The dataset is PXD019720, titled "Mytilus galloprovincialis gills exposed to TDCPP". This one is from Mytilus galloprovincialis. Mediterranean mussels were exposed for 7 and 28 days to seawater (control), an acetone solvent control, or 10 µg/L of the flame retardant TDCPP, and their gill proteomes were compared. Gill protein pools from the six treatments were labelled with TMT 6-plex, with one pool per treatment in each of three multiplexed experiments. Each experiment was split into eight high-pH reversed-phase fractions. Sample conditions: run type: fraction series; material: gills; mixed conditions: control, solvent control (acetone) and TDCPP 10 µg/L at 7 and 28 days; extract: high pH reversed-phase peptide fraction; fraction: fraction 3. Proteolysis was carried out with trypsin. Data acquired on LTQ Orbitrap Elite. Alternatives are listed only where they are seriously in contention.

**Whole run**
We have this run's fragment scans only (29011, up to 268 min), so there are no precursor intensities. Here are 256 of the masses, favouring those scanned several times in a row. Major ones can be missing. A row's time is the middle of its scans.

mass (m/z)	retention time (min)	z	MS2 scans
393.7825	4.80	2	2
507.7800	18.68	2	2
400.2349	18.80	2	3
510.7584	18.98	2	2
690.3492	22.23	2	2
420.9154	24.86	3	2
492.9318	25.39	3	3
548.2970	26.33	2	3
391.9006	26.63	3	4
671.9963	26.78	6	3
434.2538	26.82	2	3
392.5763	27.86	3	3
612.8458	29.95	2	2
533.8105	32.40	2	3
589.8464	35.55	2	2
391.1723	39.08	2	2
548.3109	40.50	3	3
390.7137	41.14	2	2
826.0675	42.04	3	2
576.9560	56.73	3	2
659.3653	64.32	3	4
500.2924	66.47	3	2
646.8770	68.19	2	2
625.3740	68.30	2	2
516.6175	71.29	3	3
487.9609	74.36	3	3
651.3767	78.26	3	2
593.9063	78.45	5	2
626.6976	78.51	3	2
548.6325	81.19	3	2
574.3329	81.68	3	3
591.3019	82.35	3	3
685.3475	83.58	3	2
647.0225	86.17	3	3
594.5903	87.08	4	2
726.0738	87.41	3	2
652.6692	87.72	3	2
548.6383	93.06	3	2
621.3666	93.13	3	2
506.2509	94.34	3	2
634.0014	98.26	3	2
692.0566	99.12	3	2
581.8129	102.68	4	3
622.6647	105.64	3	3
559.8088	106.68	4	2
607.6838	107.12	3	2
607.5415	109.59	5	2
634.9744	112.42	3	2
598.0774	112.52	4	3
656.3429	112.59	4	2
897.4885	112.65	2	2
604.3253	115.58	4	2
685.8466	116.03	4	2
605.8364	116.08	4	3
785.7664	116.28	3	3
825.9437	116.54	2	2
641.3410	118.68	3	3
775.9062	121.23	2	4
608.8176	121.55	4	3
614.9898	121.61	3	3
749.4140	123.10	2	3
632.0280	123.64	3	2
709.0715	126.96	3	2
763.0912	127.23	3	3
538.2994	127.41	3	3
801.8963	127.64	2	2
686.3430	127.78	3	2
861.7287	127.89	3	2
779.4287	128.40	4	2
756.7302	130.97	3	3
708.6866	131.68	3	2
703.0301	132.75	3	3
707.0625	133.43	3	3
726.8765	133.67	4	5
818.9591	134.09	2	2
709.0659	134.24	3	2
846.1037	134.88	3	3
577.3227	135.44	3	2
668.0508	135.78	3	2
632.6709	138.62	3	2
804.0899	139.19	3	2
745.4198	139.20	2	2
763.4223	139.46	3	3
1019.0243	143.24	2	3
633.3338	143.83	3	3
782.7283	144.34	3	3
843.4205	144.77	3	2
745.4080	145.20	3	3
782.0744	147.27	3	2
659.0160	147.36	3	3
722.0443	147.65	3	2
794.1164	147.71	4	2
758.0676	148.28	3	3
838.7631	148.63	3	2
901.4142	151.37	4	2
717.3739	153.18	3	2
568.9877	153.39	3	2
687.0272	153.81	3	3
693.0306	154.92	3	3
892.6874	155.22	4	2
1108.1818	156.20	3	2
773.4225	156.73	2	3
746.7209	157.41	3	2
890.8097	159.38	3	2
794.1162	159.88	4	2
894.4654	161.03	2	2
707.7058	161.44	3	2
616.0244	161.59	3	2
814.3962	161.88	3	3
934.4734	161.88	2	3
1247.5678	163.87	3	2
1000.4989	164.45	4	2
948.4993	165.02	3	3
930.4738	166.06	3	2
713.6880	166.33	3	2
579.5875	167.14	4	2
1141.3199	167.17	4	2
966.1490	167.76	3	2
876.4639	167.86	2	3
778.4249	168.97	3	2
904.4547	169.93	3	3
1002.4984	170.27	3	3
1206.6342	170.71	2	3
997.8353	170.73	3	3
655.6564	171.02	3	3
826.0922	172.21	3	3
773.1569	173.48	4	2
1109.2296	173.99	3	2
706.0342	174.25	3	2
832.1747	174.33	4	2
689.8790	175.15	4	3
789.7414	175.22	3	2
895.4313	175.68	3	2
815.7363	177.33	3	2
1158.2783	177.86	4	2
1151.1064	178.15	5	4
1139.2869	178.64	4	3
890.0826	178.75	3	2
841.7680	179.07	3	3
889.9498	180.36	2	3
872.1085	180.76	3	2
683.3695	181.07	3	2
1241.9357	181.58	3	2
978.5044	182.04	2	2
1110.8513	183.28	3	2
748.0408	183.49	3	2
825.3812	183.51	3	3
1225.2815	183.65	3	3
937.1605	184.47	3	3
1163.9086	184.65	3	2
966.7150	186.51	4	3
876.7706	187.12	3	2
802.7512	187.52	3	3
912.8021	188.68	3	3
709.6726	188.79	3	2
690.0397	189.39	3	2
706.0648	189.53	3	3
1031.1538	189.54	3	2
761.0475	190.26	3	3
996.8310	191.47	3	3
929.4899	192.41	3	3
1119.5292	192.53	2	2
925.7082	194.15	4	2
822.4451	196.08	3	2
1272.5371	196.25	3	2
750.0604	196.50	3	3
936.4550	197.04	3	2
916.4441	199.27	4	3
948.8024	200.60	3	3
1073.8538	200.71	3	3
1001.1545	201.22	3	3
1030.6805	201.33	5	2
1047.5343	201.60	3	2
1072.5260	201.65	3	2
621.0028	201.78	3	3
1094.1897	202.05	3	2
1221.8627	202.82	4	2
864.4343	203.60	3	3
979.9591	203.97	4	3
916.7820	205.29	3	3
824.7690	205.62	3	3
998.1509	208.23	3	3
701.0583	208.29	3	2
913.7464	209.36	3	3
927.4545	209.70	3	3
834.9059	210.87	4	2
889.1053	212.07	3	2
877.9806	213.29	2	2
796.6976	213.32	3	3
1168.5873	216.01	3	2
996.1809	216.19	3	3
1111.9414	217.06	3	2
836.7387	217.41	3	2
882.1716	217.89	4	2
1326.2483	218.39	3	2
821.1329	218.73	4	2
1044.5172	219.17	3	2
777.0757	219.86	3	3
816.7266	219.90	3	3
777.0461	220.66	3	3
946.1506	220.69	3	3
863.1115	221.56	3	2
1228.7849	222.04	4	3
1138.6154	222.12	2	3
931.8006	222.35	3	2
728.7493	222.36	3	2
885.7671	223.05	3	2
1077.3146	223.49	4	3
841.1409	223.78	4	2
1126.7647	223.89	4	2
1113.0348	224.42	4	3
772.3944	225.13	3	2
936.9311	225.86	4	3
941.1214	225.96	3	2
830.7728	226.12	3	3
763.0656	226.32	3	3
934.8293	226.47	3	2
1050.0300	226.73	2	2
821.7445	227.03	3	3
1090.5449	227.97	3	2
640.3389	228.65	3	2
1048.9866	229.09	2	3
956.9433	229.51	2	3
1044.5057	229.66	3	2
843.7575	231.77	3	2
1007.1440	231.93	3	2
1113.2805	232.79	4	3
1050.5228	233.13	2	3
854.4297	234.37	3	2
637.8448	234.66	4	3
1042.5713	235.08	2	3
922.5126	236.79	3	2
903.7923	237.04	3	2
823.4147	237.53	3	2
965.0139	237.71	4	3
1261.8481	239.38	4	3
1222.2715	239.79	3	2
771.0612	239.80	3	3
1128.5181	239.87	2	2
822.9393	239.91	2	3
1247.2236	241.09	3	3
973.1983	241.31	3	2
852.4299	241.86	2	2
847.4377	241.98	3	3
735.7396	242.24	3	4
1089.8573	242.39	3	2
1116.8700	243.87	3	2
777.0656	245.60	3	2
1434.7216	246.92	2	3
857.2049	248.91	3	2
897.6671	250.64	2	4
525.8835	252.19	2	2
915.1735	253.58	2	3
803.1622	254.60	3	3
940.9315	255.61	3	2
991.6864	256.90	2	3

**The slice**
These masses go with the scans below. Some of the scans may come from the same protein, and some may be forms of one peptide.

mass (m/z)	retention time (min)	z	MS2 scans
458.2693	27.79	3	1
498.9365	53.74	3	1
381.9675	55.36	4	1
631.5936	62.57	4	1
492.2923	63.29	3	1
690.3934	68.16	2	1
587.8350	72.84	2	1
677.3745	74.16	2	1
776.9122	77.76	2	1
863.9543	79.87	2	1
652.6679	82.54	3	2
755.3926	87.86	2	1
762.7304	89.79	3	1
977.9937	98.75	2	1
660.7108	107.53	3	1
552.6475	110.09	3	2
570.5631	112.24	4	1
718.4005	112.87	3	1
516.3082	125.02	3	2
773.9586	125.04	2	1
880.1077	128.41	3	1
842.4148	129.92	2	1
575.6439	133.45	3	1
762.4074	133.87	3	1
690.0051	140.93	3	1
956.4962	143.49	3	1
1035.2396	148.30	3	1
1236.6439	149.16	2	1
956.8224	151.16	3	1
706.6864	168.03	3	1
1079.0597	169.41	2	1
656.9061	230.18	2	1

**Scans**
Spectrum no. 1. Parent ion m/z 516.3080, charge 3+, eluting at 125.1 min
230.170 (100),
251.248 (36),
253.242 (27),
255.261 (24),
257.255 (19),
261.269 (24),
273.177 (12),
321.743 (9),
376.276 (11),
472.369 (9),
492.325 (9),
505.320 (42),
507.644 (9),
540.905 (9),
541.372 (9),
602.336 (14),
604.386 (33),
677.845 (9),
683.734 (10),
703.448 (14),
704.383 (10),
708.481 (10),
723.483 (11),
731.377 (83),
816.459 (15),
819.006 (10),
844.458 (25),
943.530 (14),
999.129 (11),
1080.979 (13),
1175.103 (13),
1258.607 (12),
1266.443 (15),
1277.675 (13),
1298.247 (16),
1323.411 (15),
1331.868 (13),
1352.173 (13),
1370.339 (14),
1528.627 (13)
Interpreted peaks: 376.276 -> y1; 505.320 -> y2; 604.386 -> y3; 703.448 -> y4; 602.336 -> b4; 731.377 -> b5; 844.458 -> b6; 943.530 -> b7; 230.170 -> cleaved tag
Peptide call: [TMT6plex]-IGDSELVVEK[TMT6plex] [0.99]
From: Nucleolin (MGAL_10B047439, A0A8B6EPX2)

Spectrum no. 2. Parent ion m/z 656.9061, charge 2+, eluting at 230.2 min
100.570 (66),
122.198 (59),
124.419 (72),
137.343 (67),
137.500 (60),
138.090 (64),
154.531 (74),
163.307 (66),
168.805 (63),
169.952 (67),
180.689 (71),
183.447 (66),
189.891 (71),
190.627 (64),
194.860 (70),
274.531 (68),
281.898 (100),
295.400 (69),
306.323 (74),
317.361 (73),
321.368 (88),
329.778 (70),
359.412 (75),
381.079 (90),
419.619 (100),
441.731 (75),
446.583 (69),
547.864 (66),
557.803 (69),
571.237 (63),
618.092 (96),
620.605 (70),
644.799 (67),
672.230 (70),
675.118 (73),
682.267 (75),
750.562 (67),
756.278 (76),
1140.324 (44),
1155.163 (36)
Interpreted peaks: no ion series assigned
Peptide call: not identified

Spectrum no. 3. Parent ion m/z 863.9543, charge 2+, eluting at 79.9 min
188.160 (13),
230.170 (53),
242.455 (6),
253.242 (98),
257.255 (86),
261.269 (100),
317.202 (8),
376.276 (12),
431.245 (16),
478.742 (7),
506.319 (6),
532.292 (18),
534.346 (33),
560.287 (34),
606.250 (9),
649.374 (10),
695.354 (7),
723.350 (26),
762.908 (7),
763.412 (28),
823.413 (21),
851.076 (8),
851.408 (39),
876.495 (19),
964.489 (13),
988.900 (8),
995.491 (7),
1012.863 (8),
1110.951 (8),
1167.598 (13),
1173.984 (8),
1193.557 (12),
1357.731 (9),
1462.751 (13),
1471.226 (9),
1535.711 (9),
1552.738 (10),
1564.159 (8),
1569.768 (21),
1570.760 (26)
Interpreted peaks: 376.276 -> y1; 534.346 -> y3; 649.374 -> y4; 763.412 -> y5; 876.495 -> y6; 317.202 -> b1; 431.245 -> b2; 560.287 -> b3; 723.350 -> b4; 851.408 -> b5; 964.489 -> b6; 1193.557 -> b8; 532.292 -> a3; 695.354 -> a4; 823.413 -> a5; 230.170 -> cleaved tag
Peptide call: [TMT6plex]-SNEYQLNDSAK[TMT6plex] [0.99]
From: Guanine nucleotide-binding protein G(O) subunit alpha (MGAL_10B080115, A0A8B6BYM8)

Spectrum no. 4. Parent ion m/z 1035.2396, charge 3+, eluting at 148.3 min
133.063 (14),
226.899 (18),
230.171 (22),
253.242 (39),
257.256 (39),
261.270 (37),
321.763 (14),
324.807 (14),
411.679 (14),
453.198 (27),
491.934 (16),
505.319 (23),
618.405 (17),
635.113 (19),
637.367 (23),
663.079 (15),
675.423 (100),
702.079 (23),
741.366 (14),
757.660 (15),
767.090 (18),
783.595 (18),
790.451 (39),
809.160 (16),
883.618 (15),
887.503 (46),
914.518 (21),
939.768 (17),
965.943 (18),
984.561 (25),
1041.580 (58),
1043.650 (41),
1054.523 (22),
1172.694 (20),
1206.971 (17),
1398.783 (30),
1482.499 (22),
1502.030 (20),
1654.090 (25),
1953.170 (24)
Interpreted peaks: 505.319 -> y2; 618.405 -> y3; 675.423 -> y4; 790.451 -> y5; 887.503 -> y6; 984.561 -> y7; 1041.580 -> y8; 1043.650 -> b5; 1172.694 -> b6; 1398.783 -> b8; 453.198 -> int(EPEP); 230.171 -> cleaved tag
Peptide call: [TMT6plex]-VEIK[TMT6plex]DEPEPEPEVLGPPN[Deamidated]GLEK[TMT6plex] [0.90]
From: Lupus La protein (MGAL_10B084019, A0A8B6G660)

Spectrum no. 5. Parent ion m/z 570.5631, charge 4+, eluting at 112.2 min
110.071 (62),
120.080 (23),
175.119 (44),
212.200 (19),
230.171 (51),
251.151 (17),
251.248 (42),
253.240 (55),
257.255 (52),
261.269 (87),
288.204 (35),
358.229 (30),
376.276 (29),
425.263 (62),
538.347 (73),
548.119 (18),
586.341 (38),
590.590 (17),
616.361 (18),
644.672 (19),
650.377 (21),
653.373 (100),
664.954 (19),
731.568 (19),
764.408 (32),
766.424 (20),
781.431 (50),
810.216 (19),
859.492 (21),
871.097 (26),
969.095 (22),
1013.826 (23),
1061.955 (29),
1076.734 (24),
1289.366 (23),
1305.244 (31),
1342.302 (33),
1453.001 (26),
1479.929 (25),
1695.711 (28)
Interpreted peaks: 175.119 -> y1; 288.204 -> y2; 425.263 -> y3; 538.347 -> y4; 653.373 -> y5; 781.431 -> y6; 358.229 -> b1; 586.341 -> b3; 764.408 -> y6-NH3; 110.071 -> Imm-H; 230.171 -> cleaved tag
Peptide call: [TMT6plex]-QLDAEREQVSLQDIHLR [0.99]
From: Wiskott-Aldrich syndrome protein family member (MGAL_10B027900, A0A8B6DZU2)

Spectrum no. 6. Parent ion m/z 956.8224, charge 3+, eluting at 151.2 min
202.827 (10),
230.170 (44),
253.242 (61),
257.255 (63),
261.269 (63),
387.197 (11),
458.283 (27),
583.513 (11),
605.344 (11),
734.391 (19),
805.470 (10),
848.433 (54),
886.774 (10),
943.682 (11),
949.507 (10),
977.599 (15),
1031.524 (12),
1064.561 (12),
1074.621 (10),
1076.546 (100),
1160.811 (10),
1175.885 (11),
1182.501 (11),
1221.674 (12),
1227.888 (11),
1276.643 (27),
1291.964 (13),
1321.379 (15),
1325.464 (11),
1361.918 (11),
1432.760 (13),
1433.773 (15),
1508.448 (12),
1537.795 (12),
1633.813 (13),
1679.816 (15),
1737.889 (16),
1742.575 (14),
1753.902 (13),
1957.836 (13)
Interpreted peaks: 977.599 -> y4; 1221.674 -> y6; 1432.760 -> y8; 1679.816 -> y10; 458.283 -> b2; 605.344 -> b3; 734.391 -> b4; 848.433 -> b5; 1076.546 -> b7; 1276.643 -> b9; 230.170 -> cleaved tag; 1433.773 -> y8 M+1
Peptide call: [TMT6plex]-IDFENIDISC[Carbamidomethyl]PNN[Deamidated]EEDK[TMT6plex]K[TMT6plex] [0.75] / [TMT6plex]-IDFENIDISC[Carbamidomethyl]PN[Deamidated]NEEDK[TMT6plex]K[TMT6plex] [0.20]
From: SH3 domain-binding glutamic acid-rich protein (MGAL_10B067948, A0A8B6E8T3)

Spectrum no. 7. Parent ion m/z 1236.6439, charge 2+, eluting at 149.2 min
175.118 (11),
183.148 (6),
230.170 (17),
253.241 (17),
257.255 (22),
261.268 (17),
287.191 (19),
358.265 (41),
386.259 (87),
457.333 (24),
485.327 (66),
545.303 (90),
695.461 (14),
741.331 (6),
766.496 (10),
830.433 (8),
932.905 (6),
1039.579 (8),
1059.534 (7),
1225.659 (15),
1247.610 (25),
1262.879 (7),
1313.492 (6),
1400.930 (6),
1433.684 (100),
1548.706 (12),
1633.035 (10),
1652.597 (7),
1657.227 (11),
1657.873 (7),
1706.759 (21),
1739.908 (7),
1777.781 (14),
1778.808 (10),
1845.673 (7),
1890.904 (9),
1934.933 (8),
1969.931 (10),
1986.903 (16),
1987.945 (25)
Interpreted peaks: 175.118 -> y1; 545.303 -> y5; 830.433 -> y8; 1059.534 -> y10; 1247.610 -> y12; 1433.684 -> y14; 1548.706 -> y15; 1706.759 -> y17; 1890.904 -> y19; 1987.945 -> y20; 287.191 -> b1; 386.259 -> b2; 485.327 -> b3; 695.461 -> b5; 766.496 -> b6; 1039.579 -> b9; 1225.659 -> b11; 1969.931 -> y20-H2O; 358.265 -> a2; 457.333 -> a3; 230.170 -> cleaved tag
Peptide call: [TMT6plex]-GVVPLAGTDGESTTQGLDGLAER [0.99]
From: fructose-bisphosphate aldolase (G5D8W3)

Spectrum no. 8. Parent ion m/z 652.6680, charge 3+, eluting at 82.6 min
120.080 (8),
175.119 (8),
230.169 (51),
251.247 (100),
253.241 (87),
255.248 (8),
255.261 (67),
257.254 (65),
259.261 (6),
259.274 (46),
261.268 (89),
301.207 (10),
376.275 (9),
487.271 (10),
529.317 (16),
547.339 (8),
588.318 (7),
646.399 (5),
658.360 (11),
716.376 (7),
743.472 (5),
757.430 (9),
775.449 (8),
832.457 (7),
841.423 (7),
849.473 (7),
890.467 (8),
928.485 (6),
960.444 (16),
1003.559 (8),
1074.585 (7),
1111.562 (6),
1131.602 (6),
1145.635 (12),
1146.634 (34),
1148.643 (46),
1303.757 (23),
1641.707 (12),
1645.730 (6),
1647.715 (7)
Interpreted peaks: 175.119 -> y1; 849.473 -> y5; 487.271 -> b3; 588.318 -> b4; 716.376 -> b5; 960.444 -> b7; 832.457 -> y5-NH3; 120.080 -> Imm-F; 230.169 -> cleaved tag
Peptide call: [TMT6plex]-EGATQEDFGEMK[TMT6plex]R [0.90]
From: Uncharacterized protein (MGAL_10B021500, A0A8B6E2P3)

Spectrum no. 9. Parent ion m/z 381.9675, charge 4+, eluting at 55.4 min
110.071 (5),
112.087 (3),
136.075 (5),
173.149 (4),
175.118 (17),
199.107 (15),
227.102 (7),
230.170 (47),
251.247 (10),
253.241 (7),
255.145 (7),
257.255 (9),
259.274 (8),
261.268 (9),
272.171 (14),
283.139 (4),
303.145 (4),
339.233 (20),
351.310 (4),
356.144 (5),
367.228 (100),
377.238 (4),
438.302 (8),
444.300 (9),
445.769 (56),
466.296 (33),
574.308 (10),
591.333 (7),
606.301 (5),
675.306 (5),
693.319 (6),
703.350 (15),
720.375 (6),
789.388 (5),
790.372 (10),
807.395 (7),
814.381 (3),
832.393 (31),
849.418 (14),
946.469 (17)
Interpreted peaks: 175.118 -> y1; 272.171 -> y2; 591.333 -> y4; 720.375 -> y5; 849.418 -> y6; 946.469 -> y7; 367.228 -> b1; 466.296 -> b2; 255.145 -> y2-NH3; 574.308 -> y4-NH3; 703.350 -> y5-NH3; 832.393 -> y6-NH3; 339.233 -> a1; 438.302 -> a2; 199.107 -> int(PE-CO); 227.102 -> int(PE); 356.144 -> int(PEE); 675.306 -> int(PEEYR); 110.071 -> Imm-H; 112.087 -> Imm-R-NH3; 136.075 -> Imm-Y; 230.170 -> cleaved tag
Peptide call: [TMT6plex]-HVLPEEYRPR [0.99]
From: Actin-modulator (MGAL_10B082711, A0A8B6HGI4)

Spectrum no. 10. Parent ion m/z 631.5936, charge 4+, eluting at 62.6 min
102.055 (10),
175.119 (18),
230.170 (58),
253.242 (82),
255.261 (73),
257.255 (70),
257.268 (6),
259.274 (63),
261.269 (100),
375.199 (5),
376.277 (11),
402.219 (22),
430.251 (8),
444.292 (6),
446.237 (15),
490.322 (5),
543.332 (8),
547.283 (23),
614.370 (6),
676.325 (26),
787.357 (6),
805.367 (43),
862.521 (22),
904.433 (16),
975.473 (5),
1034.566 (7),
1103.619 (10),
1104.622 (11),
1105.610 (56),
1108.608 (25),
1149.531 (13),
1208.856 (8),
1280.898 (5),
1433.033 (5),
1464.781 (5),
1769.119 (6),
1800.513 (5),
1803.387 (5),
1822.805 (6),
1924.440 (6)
Interpreted peaks: 175.119 -> y1; 375.199 -> y3; 446.237 -> y4; 547.283 -> y5; 676.325 -> y6; 805.367 -> y7; 904.433 -> y8; 975.473 -> y9; 1149.531 -> y11; 787.357 -> y7-H2O; 102.055 -> Imm-E; 230.170 -> cleaved tag
Peptide call: [TMT6plex]-GK[TMT6plex]K[TMT6plex]EEDSSAVEETAAER [0.99]
From: SH3 domain-binding glutamic acid-rich protein (MGAL_10B067948, A0A8B6E8T3)

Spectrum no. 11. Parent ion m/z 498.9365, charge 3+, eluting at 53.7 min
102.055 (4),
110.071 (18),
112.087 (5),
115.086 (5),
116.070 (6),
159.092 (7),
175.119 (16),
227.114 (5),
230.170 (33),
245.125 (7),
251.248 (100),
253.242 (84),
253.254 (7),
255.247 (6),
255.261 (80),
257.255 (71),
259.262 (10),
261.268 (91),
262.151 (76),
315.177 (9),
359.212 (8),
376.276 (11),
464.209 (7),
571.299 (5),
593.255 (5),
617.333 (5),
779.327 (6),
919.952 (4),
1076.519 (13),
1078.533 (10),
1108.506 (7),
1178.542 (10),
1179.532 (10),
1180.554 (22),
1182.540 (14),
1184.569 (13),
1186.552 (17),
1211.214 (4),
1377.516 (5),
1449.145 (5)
Interpreted peaks: 175.119 -> y1; 262.151 -> y2; 464.209 -> y4; 593.255 -> y5; 779.327 -> y6; 359.212 -> b1; 617.333 -> b6^2+; 245.125 -> y2-NH3; 102.055 -> Imm-E; 112.087 -> Imm-R-NH3; 159.092 -> Imm-W; 230.170 -> cleaved tag
Peptide call: [TMT6plex]-EK[TMT6plex]WESDSR [0.99]
From: MICOS complex subunit MIC60 (MGAL_10B032260, A0A8B6F587)

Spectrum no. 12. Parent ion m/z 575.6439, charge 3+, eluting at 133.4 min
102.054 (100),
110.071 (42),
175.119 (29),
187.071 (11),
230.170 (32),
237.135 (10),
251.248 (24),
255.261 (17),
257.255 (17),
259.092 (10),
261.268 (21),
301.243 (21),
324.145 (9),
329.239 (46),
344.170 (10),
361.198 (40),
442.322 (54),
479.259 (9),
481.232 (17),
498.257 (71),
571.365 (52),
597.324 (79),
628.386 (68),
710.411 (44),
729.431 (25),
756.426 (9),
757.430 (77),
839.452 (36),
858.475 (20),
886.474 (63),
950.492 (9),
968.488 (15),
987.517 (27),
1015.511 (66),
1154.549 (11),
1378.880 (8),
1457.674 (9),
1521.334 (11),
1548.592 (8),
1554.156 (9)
Interpreted peaks: 175.119 -> y1; 361.198 -> y2; 498.257 -> y3; 597.324 -> y4; 710.411 -> y5; 839.452 -> y6; 968.488 -> y7; 1154.549 -> y9; 329.239 -> b1; 442.322 -> b2; 571.365 -> b3; 628.386 -> b4; 757.430 -> b5; 886.474 -> b6; 1015.511 -> b7; 344.170 -> y2-NH3; 481.232 -> y3-NH3; 950.492 -> y7-H2O; 301.243 -> a1; 729.431 -> a5; 858.475 -> a6; 987.517 -> a7; 187.071 -> int(EG); 237.135 -> int(VH); 259.092 -> int(EE); 324.145 -> int(HW); 479.259 -> int(EIVH); 102.054 -> Imm-E; 110.071 -> Imm-H; 230.170 -> cleaved tag
Peptide call: [TMT6plex]-VLEGEEEIVHWR [0.99]
From: Lupus La protein (MGAL_10B084019, A0A8B6G660)

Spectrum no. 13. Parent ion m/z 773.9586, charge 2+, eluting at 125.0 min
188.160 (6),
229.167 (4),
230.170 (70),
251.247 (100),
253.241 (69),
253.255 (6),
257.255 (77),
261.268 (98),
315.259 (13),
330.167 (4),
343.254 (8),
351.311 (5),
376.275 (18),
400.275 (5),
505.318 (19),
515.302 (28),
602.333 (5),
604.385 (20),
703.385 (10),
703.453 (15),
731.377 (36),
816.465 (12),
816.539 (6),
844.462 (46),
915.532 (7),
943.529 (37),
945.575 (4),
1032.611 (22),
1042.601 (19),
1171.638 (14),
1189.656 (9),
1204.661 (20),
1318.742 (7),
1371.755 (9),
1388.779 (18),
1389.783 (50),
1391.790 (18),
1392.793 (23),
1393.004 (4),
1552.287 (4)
The same neutral mass as scan 1, at another charge and at about the same time. Shared peaks include scan 1's b4, b5, b6, b7, y1, y2, y3 and y4.
Interpreted peaks: 376.275 -> y1; 505.318 -> y2; 604.385 -> y3; 703.453 -> y4; 816.539 -> y5; 945.575 -> y6; 1032.611 -> y7; 1204.661 -> y9; 343.254 -> b1; 400.275 -> b2; 515.302 -> b3; 602.333 -> b4; 731.377 -> b5; 844.462 -> b6; 943.529 -> b7; 1042.601 -> b8; 1171.638 -> b9; 315.259 -> a1; 703.385 -> a5; 816.465 -> a6; 915.532 -> a7; 330.167 -> int(SEL); 230.170 -> cleaved tag
Peptide call: [TMT6plex]-IGDSELVVEK[TMT6plex] [0.99]
From: Nucleolin (MGAL_10B047439, A0A8B6EPX2)

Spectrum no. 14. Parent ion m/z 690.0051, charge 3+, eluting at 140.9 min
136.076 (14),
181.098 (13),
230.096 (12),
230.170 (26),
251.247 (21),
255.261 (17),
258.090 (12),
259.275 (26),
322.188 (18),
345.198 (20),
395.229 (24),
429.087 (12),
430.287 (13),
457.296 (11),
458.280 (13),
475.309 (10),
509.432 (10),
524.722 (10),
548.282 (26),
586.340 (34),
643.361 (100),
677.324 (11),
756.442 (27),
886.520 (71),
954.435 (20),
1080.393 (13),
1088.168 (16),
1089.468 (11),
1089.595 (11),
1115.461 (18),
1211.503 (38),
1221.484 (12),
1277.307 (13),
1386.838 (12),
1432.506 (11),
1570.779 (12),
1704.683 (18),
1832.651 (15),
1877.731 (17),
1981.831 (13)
Interpreted peaks: 322.188 -> y2; 548.282 -> y4; 677.324 -> y5; 954.435 -> y7; 1211.503 -> y9; 345.198 -> b1; 458.280 -> b2; 586.340 -> b3; 643.361 -> b4; 756.442 -> b5; 430.287 -> a2; 230.096 -> int(PC[Carbamidomethyl]-CO); 258.090 -> int(PC[Carbamidomethyl]); 136.076 -> Imm-Y; 230.170 -> cleaved tag
Peptide call: [TMT6plex]-DIQGLTPC[Carbamidomethyl]YNEPEFR [0.99]
From: Uncharacterized protein (MGAL_10B007154, A0A8B6E653)

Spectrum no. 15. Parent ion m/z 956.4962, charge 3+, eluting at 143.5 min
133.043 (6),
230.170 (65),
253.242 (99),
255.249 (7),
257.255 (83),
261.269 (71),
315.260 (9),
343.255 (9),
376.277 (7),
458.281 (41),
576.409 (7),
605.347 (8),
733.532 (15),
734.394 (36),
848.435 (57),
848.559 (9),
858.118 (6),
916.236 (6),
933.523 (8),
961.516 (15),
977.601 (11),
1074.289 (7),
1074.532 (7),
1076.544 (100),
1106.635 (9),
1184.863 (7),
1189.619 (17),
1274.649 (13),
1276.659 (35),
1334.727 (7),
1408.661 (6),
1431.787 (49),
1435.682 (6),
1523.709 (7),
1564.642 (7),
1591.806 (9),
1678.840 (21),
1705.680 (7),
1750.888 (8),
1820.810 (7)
Interpreted peaks: 376.277 -> y1; 733.532 -> y2; 848.559 -> y3; 977.601 -> y4; 1106.635 -> y5; 1334.727 -> y7; 1431.787 -> y8; 1591.806 -> y9; 1678.840 -> y10; 343.255 -> b1; 458.281 -> b2; 605.347 -> b3; 734.394 -> b4; 848.435 -> b5; 961.516 -> b6; 1076.544 -> b7; 1189.619 -> b8; 1276.659 -> b9; 315.260 -> a1; 933.523 -> a6; 133.043 -> Imm-C(cam); 230.170 -> cleaved tag
Peptide call: [TMT6plex]-IDFENIDISC[Carbamidomethyl]PNNEEDK[TMT6plex]K[TMT6plex] [0.99]
From: SH3 domain-binding glutamic acid-rich protein (MGAL_10B067948, A0A8B6E8T3)

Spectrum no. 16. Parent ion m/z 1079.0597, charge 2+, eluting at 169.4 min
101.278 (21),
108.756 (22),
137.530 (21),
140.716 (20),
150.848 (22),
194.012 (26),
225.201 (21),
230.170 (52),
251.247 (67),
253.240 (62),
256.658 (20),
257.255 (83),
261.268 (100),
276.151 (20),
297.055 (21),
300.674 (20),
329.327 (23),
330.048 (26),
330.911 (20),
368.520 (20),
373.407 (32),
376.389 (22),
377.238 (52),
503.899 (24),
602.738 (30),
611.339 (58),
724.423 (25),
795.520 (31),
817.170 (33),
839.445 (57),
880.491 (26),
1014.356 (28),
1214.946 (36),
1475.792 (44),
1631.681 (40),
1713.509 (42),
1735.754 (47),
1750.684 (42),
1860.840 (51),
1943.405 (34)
Interpreted peaks: 377.238 -> b1; 611.339 -> b3; 724.423 -> b4; 839.445 -> b5; 230.170 -> cleaved tag
Peptide call: [TMT6plex]-FAYIDLENNDDLEK[TMT6plex] [0.90]
From: Nucleolin (MGAL_10B047439, A0A8B6EPX2)

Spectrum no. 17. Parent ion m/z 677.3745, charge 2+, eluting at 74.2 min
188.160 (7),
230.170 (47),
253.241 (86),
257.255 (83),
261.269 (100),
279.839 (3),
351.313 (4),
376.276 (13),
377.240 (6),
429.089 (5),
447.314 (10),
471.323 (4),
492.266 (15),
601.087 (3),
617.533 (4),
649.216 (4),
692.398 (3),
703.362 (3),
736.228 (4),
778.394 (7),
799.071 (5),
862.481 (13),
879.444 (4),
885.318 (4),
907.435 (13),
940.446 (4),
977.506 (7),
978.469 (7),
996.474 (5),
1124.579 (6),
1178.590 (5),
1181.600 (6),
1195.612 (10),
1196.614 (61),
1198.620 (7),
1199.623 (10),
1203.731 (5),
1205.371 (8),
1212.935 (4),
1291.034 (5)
Interpreted peaks: 376.276 -> y1; 447.314 -> y2; 862.481 -> y6; 977.506 -> y7; 377.240 -> b1; 492.266 -> b2; 778.394 -> b5; 907.435 -> b6; 978.469 -> b7; 879.444 -> a6; 230.170 -> cleaved tag
Peptide call: [TMT6plex]-FDGQTEAK[TMT6plex] [0.98]
From: alpha-1,2-Mannosidase (MGAL_10B067282, A0A8B6CP29)

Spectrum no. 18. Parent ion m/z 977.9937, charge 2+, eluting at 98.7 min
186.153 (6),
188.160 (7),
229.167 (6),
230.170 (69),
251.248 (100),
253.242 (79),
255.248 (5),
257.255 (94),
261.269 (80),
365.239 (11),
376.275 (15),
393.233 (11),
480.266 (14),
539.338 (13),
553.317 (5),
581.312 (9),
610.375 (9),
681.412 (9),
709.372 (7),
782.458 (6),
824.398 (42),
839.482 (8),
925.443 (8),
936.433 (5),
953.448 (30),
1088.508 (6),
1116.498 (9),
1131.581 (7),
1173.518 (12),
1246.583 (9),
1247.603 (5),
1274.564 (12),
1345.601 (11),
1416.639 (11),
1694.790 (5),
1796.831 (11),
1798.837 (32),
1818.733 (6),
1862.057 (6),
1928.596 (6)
Interpreted peaks: 376.275 -> y1; 539.338 -> y2; 610.375 -> y3; 681.412 -> y4; 782.458 -> y5; 839.482 -> y6; 1131.581 -> y8; 393.233 -> b1; 480.266 -> b2; 581.312 -> b3; 709.372 -> b4; 824.398 -> b5; 953.448 -> b6; 1116.498 -> b7; 1173.518 -> b8; 1274.564 -> b9; 1345.601 -> b10; 1416.639 -> b11; 365.239 -> a1; 553.317 -> a3; 925.443 -> a6; 1088.508 -> a7; 1246.583 -> a9; 230.170 -> cleaved tag
Peptide call: [TMT6plex]-YSTQDEYGTAAYK[TMT6plex] [0.99]
From: Actin-modulator (MGAL_10B052904, A0A8B6HHG6)

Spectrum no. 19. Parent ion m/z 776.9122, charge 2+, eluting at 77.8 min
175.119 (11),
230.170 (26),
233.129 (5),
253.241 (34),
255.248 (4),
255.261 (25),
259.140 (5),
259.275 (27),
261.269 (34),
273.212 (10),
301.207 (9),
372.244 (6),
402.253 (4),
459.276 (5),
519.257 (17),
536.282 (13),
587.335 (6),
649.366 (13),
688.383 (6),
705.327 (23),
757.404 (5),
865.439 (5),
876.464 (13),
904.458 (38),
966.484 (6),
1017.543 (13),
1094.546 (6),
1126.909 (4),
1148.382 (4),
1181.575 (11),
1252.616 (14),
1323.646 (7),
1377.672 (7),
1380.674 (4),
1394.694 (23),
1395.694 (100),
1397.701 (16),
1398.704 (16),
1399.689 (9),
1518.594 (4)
Interpreted peaks: 175.119 -> y1; 536.282 -> y4; 649.366 -> y5; 865.439 -> y7; 966.484 -> y8; 1094.546 -> y9; 1181.575 -> y10; 1252.616 -> y11; 301.207 -> b1; 372.244 -> b2; 459.276 -> b3; 587.335 -> b4; 688.383 -> b5; 904.458 -> b7; 1017.543 -> b8; 259.140 -> y2-NH3; 519.257 -> y4-NH3; 757.404 -> b6-H2O; 273.212 -> a1; 876.464 -> a7; 230.170 -> cleaved tag
Peptide call: [TMT6plex]-AASQTSELPYTR [0.99]
From: Uncharacterized protein (MGAL_10B020862, A0A8B6ERS9)

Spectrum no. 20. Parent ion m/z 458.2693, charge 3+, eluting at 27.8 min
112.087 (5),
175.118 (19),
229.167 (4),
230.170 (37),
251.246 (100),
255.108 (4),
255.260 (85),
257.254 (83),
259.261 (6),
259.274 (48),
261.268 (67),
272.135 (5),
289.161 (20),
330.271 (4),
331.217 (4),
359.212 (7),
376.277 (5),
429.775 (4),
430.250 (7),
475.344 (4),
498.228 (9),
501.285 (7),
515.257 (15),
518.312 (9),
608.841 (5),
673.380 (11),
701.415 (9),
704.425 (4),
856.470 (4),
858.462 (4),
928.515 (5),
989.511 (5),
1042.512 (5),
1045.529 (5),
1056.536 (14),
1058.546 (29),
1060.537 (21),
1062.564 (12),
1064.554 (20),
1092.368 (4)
Interpreted peaks: 175.118 -> y1; 289.161 -> y2; 515.257 -> y4; 359.212 -> b1; 430.250 -> b2; 501.285 -> b3; 429.775 -> b4^2+; 272.135 -> y2-NH3; 498.228 -> y4-NH3; 331.217 -> a1; 112.087 -> Imm-R-NH3; 230.170 -> cleaved tag
Peptide call: [TMT6plex]-EAAK[TMT6plex]PENR [0.90]
From: Purple acid phosphatase (MGAL_10B050541, A0A8B6CEP5)

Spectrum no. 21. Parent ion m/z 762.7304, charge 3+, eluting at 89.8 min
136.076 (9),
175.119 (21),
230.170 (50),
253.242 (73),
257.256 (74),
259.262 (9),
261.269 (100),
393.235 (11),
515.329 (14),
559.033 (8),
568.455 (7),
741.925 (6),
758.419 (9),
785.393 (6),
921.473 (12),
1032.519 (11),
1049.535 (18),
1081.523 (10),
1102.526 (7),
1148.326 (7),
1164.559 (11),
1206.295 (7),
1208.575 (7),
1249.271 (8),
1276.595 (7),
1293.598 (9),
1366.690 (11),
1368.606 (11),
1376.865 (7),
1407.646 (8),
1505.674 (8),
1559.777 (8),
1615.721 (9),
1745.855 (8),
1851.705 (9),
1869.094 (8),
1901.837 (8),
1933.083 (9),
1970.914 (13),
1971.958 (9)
Interpreted peaks: 175.119 -> y1; 515.329 -> y4; 758.419 -> y6; 921.473 -> y7; 1049.535 -> y8; 1164.559 -> y9; 1293.598 -> y10; 1407.646 -> y11; 393.235 -> b1; 1032.519 -> y8-NH3; 1276.595 -> y10-NH3; 136.076 -> Imm-Y; 230.170 -> cleaved tag
Peptide call: [TMT6plex]-YK[TMT6plex]ENEDQYNEIVQR [0.99]
From: Shootin-1 (MGAL_10B072167, A0A8B6HQX5)

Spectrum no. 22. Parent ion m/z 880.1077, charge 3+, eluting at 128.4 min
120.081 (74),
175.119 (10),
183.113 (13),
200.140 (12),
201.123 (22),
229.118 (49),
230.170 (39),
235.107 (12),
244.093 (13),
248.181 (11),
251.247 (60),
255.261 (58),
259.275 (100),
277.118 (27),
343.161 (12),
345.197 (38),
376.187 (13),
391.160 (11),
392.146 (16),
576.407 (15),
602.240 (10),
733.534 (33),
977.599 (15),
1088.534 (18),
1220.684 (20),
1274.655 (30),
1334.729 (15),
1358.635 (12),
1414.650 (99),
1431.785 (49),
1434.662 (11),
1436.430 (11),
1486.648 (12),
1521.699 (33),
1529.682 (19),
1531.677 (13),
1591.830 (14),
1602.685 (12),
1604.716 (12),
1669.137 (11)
Compared with scan 15, the neutral mass is about 229.17 Da lighter. The peaks in common include that scan's y2, y4, y7, y8 and y9. Moved by the same mass: that scan's b2 to 229.118, b3 to 376.187.
Interpreted peaks: 733.534 -> y2; 977.599 -> y4; 1220.684 -> y6; 1334.729 -> y7; 1431.785 -> y8; 1591.830 -> y9; 229.118 -> b2; 376.187 -> b3; 602.240 -> b5-NH3; 201.123 -> a2; 343.161 -> int(NID); 391.160 -> int(FEN); 392.146 -> int(DFE); 120.081 -> Imm-F; 230.170 -> cleaved tag
Peptide call: IDFENIDISC[Carbamidomethyl]PNNEEDK[TMT6plex]K[TMT6plex] [0.90]
From: SH3 domain-binding glutamic acid-rich protein (MGAL_10B067948, A0A8B6E8T3)

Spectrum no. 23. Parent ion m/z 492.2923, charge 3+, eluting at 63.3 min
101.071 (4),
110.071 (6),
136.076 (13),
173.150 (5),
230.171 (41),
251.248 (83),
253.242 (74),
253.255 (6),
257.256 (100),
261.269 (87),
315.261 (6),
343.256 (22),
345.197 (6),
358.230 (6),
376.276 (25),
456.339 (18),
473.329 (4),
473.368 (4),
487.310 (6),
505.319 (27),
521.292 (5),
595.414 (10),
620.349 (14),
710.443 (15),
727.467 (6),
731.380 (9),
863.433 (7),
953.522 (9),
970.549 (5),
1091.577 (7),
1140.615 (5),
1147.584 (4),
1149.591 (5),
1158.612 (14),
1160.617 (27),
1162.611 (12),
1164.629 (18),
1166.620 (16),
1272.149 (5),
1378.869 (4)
Interpreted peaks: 376.276 -> y1; 505.319 -> y2; 620.349 -> y3; 863.433 -> y5; 343.256 -> b1; 456.339 -> b2; 727.467 -> b4; 970.549 -> b6; 487.310 -> y2-H2O; 731.380 -> y4-NH3; 595.414 -> b3-NH3; 710.443 -> b4-NH3; 953.522 -> b6-NH3; 315.261 -> a1; 101.071 -> Imm-Q; 230.171 -> cleaved tag
Peptide call: [TMT6plex]-ILRDQDEK[TMT6plex] [0.99]
From: Lupus La protein (MGAL_10B084019, A0A8B6G660)

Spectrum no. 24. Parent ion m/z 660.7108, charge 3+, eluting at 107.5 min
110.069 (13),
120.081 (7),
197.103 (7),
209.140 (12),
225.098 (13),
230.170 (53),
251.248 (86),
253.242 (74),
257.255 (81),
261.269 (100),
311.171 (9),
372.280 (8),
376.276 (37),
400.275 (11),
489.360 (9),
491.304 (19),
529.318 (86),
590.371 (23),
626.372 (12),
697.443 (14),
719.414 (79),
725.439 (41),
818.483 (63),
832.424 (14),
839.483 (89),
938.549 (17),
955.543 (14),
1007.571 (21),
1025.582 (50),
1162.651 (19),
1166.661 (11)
Interpreted peaks: 376.276 -> y1; 491.304 -> y2; 590.371 -> y3; 719.414 -> y4; 818.483 -> y5; 955.543 -> y6; 400.275 -> b2; 529.318 -> b3; 626.372 -> b4; 725.439 -> b5; 839.483 -> b6; 938.549 -> b7; 1025.582 -> b8; 1162.651 -> b9; 1007.571 -> b8-H2O; 372.280 -> a2; 697.443 -> a5; 197.103 -> int(SH-CO); 225.098 -> int(SH); 311.171 -> int(PVN); 230.170 -> cleaved tag
Peptide call: [TMT6plex]-GIEPVNVSHVEVDK[TMT6plex] [0.99]
From: Wiskott-Aldrich syndrome protein family member (MGAL_10B027900, A0A8B6DZU2)

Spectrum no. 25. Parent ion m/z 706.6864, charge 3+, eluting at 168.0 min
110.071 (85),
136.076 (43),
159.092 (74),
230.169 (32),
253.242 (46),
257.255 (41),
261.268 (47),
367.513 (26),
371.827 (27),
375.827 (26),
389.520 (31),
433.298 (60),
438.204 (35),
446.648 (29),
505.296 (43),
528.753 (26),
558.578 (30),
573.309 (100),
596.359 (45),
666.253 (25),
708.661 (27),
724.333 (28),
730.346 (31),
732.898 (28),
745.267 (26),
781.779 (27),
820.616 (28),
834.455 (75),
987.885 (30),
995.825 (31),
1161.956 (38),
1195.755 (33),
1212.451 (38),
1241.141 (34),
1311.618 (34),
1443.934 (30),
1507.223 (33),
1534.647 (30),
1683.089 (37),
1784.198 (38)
Interpreted peaks: 433.298 -> y2; 596.359 -> y3; 505.296 -> b2; 834.455 -> b5; 136.076 -> Imm-Y; 159.092 -> Imm-W; 230.169 -> cleaved tag
Peptide call: [TMT6plex]-FQITDWEEEDYGK[TMT6plex] [0.90]
From: Actin-modulator (MGAL_10B082711, A0A8B6HGI4)

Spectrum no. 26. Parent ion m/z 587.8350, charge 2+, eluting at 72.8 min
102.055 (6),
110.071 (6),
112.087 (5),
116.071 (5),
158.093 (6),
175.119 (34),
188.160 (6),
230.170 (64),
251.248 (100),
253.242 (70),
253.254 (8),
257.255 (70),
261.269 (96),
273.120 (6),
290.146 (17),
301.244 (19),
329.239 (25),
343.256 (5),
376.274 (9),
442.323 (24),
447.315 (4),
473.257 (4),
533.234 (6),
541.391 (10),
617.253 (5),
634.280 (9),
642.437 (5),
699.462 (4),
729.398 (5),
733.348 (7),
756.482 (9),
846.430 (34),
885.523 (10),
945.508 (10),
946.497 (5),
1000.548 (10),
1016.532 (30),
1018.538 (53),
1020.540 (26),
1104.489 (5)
Interpreted peaks: 175.119 -> y1; 290.146 -> y2; 533.234 -> y5; 634.280 -> y6; 733.348 -> y7; 846.430 -> y8; 329.239 -> b1; 442.323 -> b2; 541.391 -> b3; 642.437 -> b4; 699.462 -> b5; 756.482 -> b6; 885.523 -> b7; 1000.548 -> b8; 158.093 -> y1-NH3; 273.120 -> y2-NH3; 617.253 -> y6-NH3; 301.244 -> a1; 102.055 -> Imm-E; 112.087 -> Imm-R-NH3; 230.170 -> cleaved tag
Peptide call: [TMT6plex]-VLVTGGEDR [0.99]
From: Katanin p80 WD40 repeat-containing subunit B1 (KATNB1, A0A8B6BKF1)

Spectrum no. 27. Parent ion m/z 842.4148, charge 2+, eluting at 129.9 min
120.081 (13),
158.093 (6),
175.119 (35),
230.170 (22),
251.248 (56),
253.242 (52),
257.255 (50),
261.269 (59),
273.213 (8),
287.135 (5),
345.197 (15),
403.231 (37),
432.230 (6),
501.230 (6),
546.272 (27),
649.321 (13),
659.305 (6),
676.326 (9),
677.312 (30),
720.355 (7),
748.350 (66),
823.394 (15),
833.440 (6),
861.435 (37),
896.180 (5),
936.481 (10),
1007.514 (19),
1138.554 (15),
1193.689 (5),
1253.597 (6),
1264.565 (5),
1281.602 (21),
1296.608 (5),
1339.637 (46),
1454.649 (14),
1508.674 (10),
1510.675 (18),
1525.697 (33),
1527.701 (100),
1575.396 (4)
Interpreted peaks: 175.119 -> y1; 403.231 -> y3; 676.326 -> y6; 823.394 -> y7; 936.481 -> y8; 1007.514 -> y9; 1138.554 -> y10; 1339.637 -> y12; 345.197 -> b1; 432.230 -> b2; 546.272 -> b3; 677.312 -> b4; 748.350 -> b5; 861.435 -> b6; 1281.602 -> b10; 158.093 -> y1-NH3; 287.135 -> y2-NH3; 501.230 -> y4-NH3; 659.305 -> b4-H2O; 1264.565 -> b10-NH3; 649.321 -> a4; 720.355 -> a5; 833.440 -> a6; 1253.597 -> a10; 120.081 -> Imm-F; 230.170 -> cleaved tag
Peptide call: [TMT6plex]-DSNMALFGTDVER [0.99]
From: Actin-modulator (MGAL_10B082711, A0A8B6HGI4)

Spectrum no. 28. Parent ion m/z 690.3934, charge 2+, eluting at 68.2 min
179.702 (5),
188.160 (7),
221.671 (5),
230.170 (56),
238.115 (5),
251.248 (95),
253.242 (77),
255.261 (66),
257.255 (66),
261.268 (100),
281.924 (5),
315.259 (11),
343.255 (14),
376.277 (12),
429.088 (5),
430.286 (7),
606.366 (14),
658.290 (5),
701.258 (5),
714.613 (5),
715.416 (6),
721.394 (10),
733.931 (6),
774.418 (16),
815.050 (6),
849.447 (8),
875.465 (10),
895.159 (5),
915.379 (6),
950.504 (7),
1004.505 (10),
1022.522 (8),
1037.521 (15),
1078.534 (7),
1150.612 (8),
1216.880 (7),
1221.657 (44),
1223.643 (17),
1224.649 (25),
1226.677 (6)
Interpreted peaks: 376.277 -> y1; 606.366 -> y3; 721.394 -> y4; 849.447 -> y5; 950.504 -> y6; 1037.521 -> y7; 343.255 -> b1; 430.286 -> b2; 774.418 -> b5; 875.465 -> b6; 1004.505 -> b7; 315.259 -> a1; 230.170 -> cleaved tag
Peptide call: [TMT6plex]-LSTQDTEK[TMT6plex] [0.99]
From: Cyclic nucleotide-binding domain-containing protein (MGAL_10B003172, A0A8B6H511)

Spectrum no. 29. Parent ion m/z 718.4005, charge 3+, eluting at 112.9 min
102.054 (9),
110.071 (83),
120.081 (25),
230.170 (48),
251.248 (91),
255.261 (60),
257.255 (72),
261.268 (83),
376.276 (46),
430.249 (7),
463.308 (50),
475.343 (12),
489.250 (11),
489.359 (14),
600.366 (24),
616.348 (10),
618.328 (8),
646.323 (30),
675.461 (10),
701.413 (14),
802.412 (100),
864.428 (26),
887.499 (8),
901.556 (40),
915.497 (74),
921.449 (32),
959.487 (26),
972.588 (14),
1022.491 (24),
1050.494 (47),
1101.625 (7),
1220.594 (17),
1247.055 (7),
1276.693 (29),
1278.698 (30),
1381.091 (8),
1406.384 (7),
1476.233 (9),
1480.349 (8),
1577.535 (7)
Interpreted peaks: 376.276 -> y1; 489.359 -> y2; 675.461 -> y4; 901.556 -> y6; 972.588 -> y7; 1101.625 -> y8; 616.348 -> b4; 802.412 -> b6; 915.497 -> b7; 887.499 -> a7; 102.054 -> Imm-E; 110.071 -> Imm-H; 230.170 -> cleaved tag
Peptide call: [TMT6plex]-GVTEADLHEAPESVIK[TMT6plex] [0.99]
From: E3 ubiquitin-protein ligase (MGAL_10B071648, A0A8B6H2B0)
Further peaks fit a co-eluting peptide: [TMT6plex]-AESEAFGELGMTTHSK[TMT6plex]/3 at m/z 718.37, with 430.249 -> b2; 463.308 -> y2; 600.366 -> y3; 646.323 -> b4; 701.413 -> y4; 864.428 -> b6; 921.449 -> b7; 1050.494 -> b8; 1220.594 -> b10

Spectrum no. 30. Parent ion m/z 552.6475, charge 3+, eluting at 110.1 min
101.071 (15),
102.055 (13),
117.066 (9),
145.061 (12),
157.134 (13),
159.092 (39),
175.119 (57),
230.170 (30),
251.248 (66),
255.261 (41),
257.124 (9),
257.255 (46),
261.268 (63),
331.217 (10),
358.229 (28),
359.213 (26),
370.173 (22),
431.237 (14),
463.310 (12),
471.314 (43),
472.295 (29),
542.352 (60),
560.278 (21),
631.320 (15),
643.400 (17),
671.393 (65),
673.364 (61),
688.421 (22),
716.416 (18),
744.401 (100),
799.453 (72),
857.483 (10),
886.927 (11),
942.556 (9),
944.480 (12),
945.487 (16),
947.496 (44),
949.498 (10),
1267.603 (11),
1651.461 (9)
Interpreted peaks: 175.119 -> y1; 431.237 -> y3; 560.278 -> y4; 673.364 -> y5; 744.401 -> y6; 857.483 -> y7; 358.229 -> b1; 471.314 -> b2; 542.352 -> b3; 671.393 -> b4; 799.453 -> b5; 643.400 -> a4; 257.124 -> int(QQ); 101.071 -> Imm-Q; 102.055 -> Imm-E; 230.170 -> cleaved tag
Peptide call: [TMT6plex]-QLAEQIALEQQR [0.99]
From: MICOS complex subunit MIC60 (MGAL_10B032260, A0A8B6F587)

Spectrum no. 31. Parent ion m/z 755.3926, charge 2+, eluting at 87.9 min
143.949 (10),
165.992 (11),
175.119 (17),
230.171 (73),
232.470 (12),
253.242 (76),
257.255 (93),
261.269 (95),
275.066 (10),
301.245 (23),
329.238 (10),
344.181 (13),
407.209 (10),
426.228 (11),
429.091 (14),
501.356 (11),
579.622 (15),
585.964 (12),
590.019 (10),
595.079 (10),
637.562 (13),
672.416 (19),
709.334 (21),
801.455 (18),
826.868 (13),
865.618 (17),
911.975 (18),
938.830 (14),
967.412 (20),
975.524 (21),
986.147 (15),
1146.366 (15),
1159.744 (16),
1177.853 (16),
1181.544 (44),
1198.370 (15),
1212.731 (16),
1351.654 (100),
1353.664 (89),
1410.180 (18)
Interpreted peaks: 175.119 -> y1; 407.209 -> y3; 709.334 -> y6; 967.412 -> y8; 1181.544 -> y10; 329.238 -> b1; 672.416 -> b4; 801.455 -> b5; 975.524 -> b7; 301.245 -> a1; 230.171 -> cleaved tag
Peptide call: [TMT6plex]-VTLEESSQMTR [0.99]
From: B box-type domain-containing protein (MGAL_10B070757, A0A8B6FTZ3)

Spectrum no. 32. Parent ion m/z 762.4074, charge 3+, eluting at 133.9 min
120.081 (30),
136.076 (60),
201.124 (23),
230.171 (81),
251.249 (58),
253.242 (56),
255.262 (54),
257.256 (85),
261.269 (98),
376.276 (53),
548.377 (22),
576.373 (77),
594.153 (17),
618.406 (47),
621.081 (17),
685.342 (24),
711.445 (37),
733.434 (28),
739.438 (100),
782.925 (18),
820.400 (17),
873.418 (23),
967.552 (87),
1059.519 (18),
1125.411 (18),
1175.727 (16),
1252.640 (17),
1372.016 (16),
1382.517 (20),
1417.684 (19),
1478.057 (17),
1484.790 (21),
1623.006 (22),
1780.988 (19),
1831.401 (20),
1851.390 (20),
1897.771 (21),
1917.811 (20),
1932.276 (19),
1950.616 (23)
Interpreted peaks: 376.276 -> y1; 618.406 -> y3; 733.434 -> y4; 576.373 -> b3; 739.438 -> b4; 967.552 -> b6; 1059.519 -> y7-NH3; 548.377 -> a3; 711.445 -> a4; 120.081 -> Imm-F; 136.076 -> Imm-Y; 230.171 -> cleaved tag
Peptide call: K[TMT6plex]FAYIDLENNDDLEK[TMT6plex] [0.70] / [TMT6plex]-KFAYIDLENNDDLEK[TMT6plex] [0.15]
From: Nucleolin (MGAL_10B047439, A0A8B6EPX2)

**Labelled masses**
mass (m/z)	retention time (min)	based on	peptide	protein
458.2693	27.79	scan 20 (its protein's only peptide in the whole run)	[TMT6plex]-EAAK[TMT6plex]PENR	Purple acid phosphatase (A0A8B6CEP5) (rests on one peptide)
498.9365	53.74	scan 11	[TMT6plex]-EK[TMT6plex]WESDSR	MICOS complex subunit MIC60 (A0A8B6F587)
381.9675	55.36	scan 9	[TMT6plex]-HVLPEEYRPR	Actin-modulator (A0A8B6HGI4)
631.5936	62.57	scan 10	[TMT6plex]-GK[TMT6plex]K[TMT6plex]EEDSSAVEETAAER	SH3 domain-binding glutamic acid-rich protein (A0A8B6E8T3)
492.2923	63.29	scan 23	[TMT6plex]-ILRDQDEK[TMT6plex]	Lupus La protein (A0A8B6G660)
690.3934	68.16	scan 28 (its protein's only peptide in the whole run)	[TMT6plex]-LSTQDTEK[TMT6plex]	Cyclic nucleotide-binding domain-containing protein (A0A8B6H511) (rests on one peptide)
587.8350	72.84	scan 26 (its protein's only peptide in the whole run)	[TMT6plex]-VLVTGGEDR	KATNB1 (rests on one peptide)
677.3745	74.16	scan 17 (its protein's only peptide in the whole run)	[TMT6plex]-FDGQTEAK[TMT6plex]	alpha-1,2-Mannosidase (A0A8B6CP29) (rests on one peptide)
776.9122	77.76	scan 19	[TMT6plex]-AASQTSELPYTR	Uncharacterized protein (A0A8B6ERS9)
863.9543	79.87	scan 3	[TMT6plex]-SNEYQLNDSAK[TMT6plex]	Guanine nucleotide-binding protein G(O) subunit alpha (A0A8B6BYM8)
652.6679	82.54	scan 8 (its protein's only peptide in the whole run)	[TMT6plex]-EGATQEDFGEMK[TMT6plex]R	Uncharacterized protein (A0A8B6E2P3) (rests on one peptide)
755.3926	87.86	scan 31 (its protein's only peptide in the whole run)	[TMT6plex]-VTLEESSQMTR	B box-type domain-containing protein (A0A8B6FTZ3) (rests on one peptide)
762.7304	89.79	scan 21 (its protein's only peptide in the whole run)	[TMT6plex]-YK[TMT6plex]ENEDQYNEIVQR	Shootin-1 (A0A8B6HQX5) (rests on one peptide)
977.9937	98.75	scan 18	[TMT6plex]-YSTQDEYGTAAYK[TMT6plex]	Actin-modulator (A0A8B6HHG6)
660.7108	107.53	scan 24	[TMT6plex]-GIEPVNVSHVEVDK[TMT6plex]	Wiskott-Aldrich syndrome protein family member (A0A8B6DZU2)
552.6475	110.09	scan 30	[TMT6plex]-QLAEQIALEQQR	MICOS complex subunit MIC60 (A0A8B6F587)
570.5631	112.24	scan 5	[TMT6plex]-QLDAEREQVSLQDIHLR	Wiskott-Aldrich syndrome protein family member (A0A8B6DZU2)
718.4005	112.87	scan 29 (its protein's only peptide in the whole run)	[TMT6plex]-GVTEADLHEAPESVIK[TMT6plex]	E3 ubiquitin-protein ligase (A0A8B6H2B0) (rests on one peptide)
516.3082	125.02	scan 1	[TMT6plex]-IGDSELVVEK[TMT6plex]	Nucleolin (A0A8B6EPX2)
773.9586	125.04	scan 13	[TMT6plex]-IGDSELVVEK[TMT6plex]	Nucleolin (A0A8B6EPX2)
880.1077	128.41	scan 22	IDFENIDISC[Carbamidomethyl]PNNEEDK[TMT6plex]K[TMT6plex]	SH3 domain-binding glutamic acid-rich protein (A0A8B6E8T3)
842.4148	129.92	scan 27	[TMT6plex]-DSNMALFGTDVER	Actin-modulator (A0A8B6HGI4)
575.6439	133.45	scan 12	[TMT6plex]-VLEGEEEIVHWR	Lupus La protein (A0A8B6G660)
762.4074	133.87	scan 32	K[TMT6plex]FAYIDLENNDDLEK[TMT6plex] (site uncertain)	Nucleolin (A0A8B6EPX2)
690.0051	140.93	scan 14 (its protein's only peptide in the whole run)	[TMT6plex]-DIQGLTPC[Carbamidomethyl]YNEPEFR	Uncharacterized protein (A0A8B6E653) (rests on one peptide)
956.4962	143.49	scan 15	[TMT6plex]-IDFENIDISC[Carbamidomethyl]PNNEEDK[TMT6plex]K[TMT6plex]	SH3 domain-binding glutamic acid-rich protein (A0A8B6E8T3)
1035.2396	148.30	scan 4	[TMT6plex]-VEIK[TMT6plex]DEPEPEPEVLGPPN[Deamidated]GLEK[TMT6plex]	Lupus La protein (A0A8B6G660)
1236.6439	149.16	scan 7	[TMT6plex]-GVVPLAGTDGESTTQGLDGLAER	fructose-bisphosphate aldolase (G5D8W3)
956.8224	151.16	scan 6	[TMT6plex]-IDFENIDISC[Carbamidomethyl]PNN[Deamidated]EEDK[TMT6plex]K[TMT6plex] (site uncertain)	SH3 domain-binding glutamic acid-rich protein (A0A8B6E8T3)
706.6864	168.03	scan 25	[TMT6plex]-FQITDWEEEDYGK[TMT6plex]	Actin-modulator (A0A8B6HGI4)
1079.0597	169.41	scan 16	[TMT6plex]-FAYIDLENNDDLEK[TMT6plex]	Nucleolin (A0A8B6EPX2)
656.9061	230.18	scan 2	no label	-

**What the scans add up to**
- Scans 1, 13, 16 and 32: 3 peptides of Nucleolin (MGAL_10B047439, A0A8B6EPX2). These scans cover residues 267-281 and 290-299 of its 569 residues.
- Scans 4, 12 and 23: 3 peptides of Lupus La protein (MGAL_10B084019, A0A8B6G660). These scans cover residues 34-55, 348-359 and 361-368 of its 416 residues.
- Scans 5 and 24: 2 peptides of Wiskott-Aldrich syndrome protein family member (MGAL_10B027900, A0A8B6DZU2). These scans cover residues 7-20 and 82-98 of its 589 residues.
- Scans 6, 10, 15 and 22: 2 peptides of SH3 domain-binding glutamic acid-rich protein (MGAL_10B067948, A0A8B6E8T3). These scans cover residues 32-49 and 375-391 of its 401 residues.
- Scans 9, 25 and 27: 3 peptides of Actin-modulator (MGAL_10B082711, A0A8B6HGI4). These scans cover residues 14-26, 56-68 and 159-168 of its 367 residues.
- Scans 11 and 30: 2 peptides of MICOS complex subunit MIC60 (MGAL_10B032260, A0A8B6F587). These scans cover residues 384-395 and 431-438 of its 715 residues.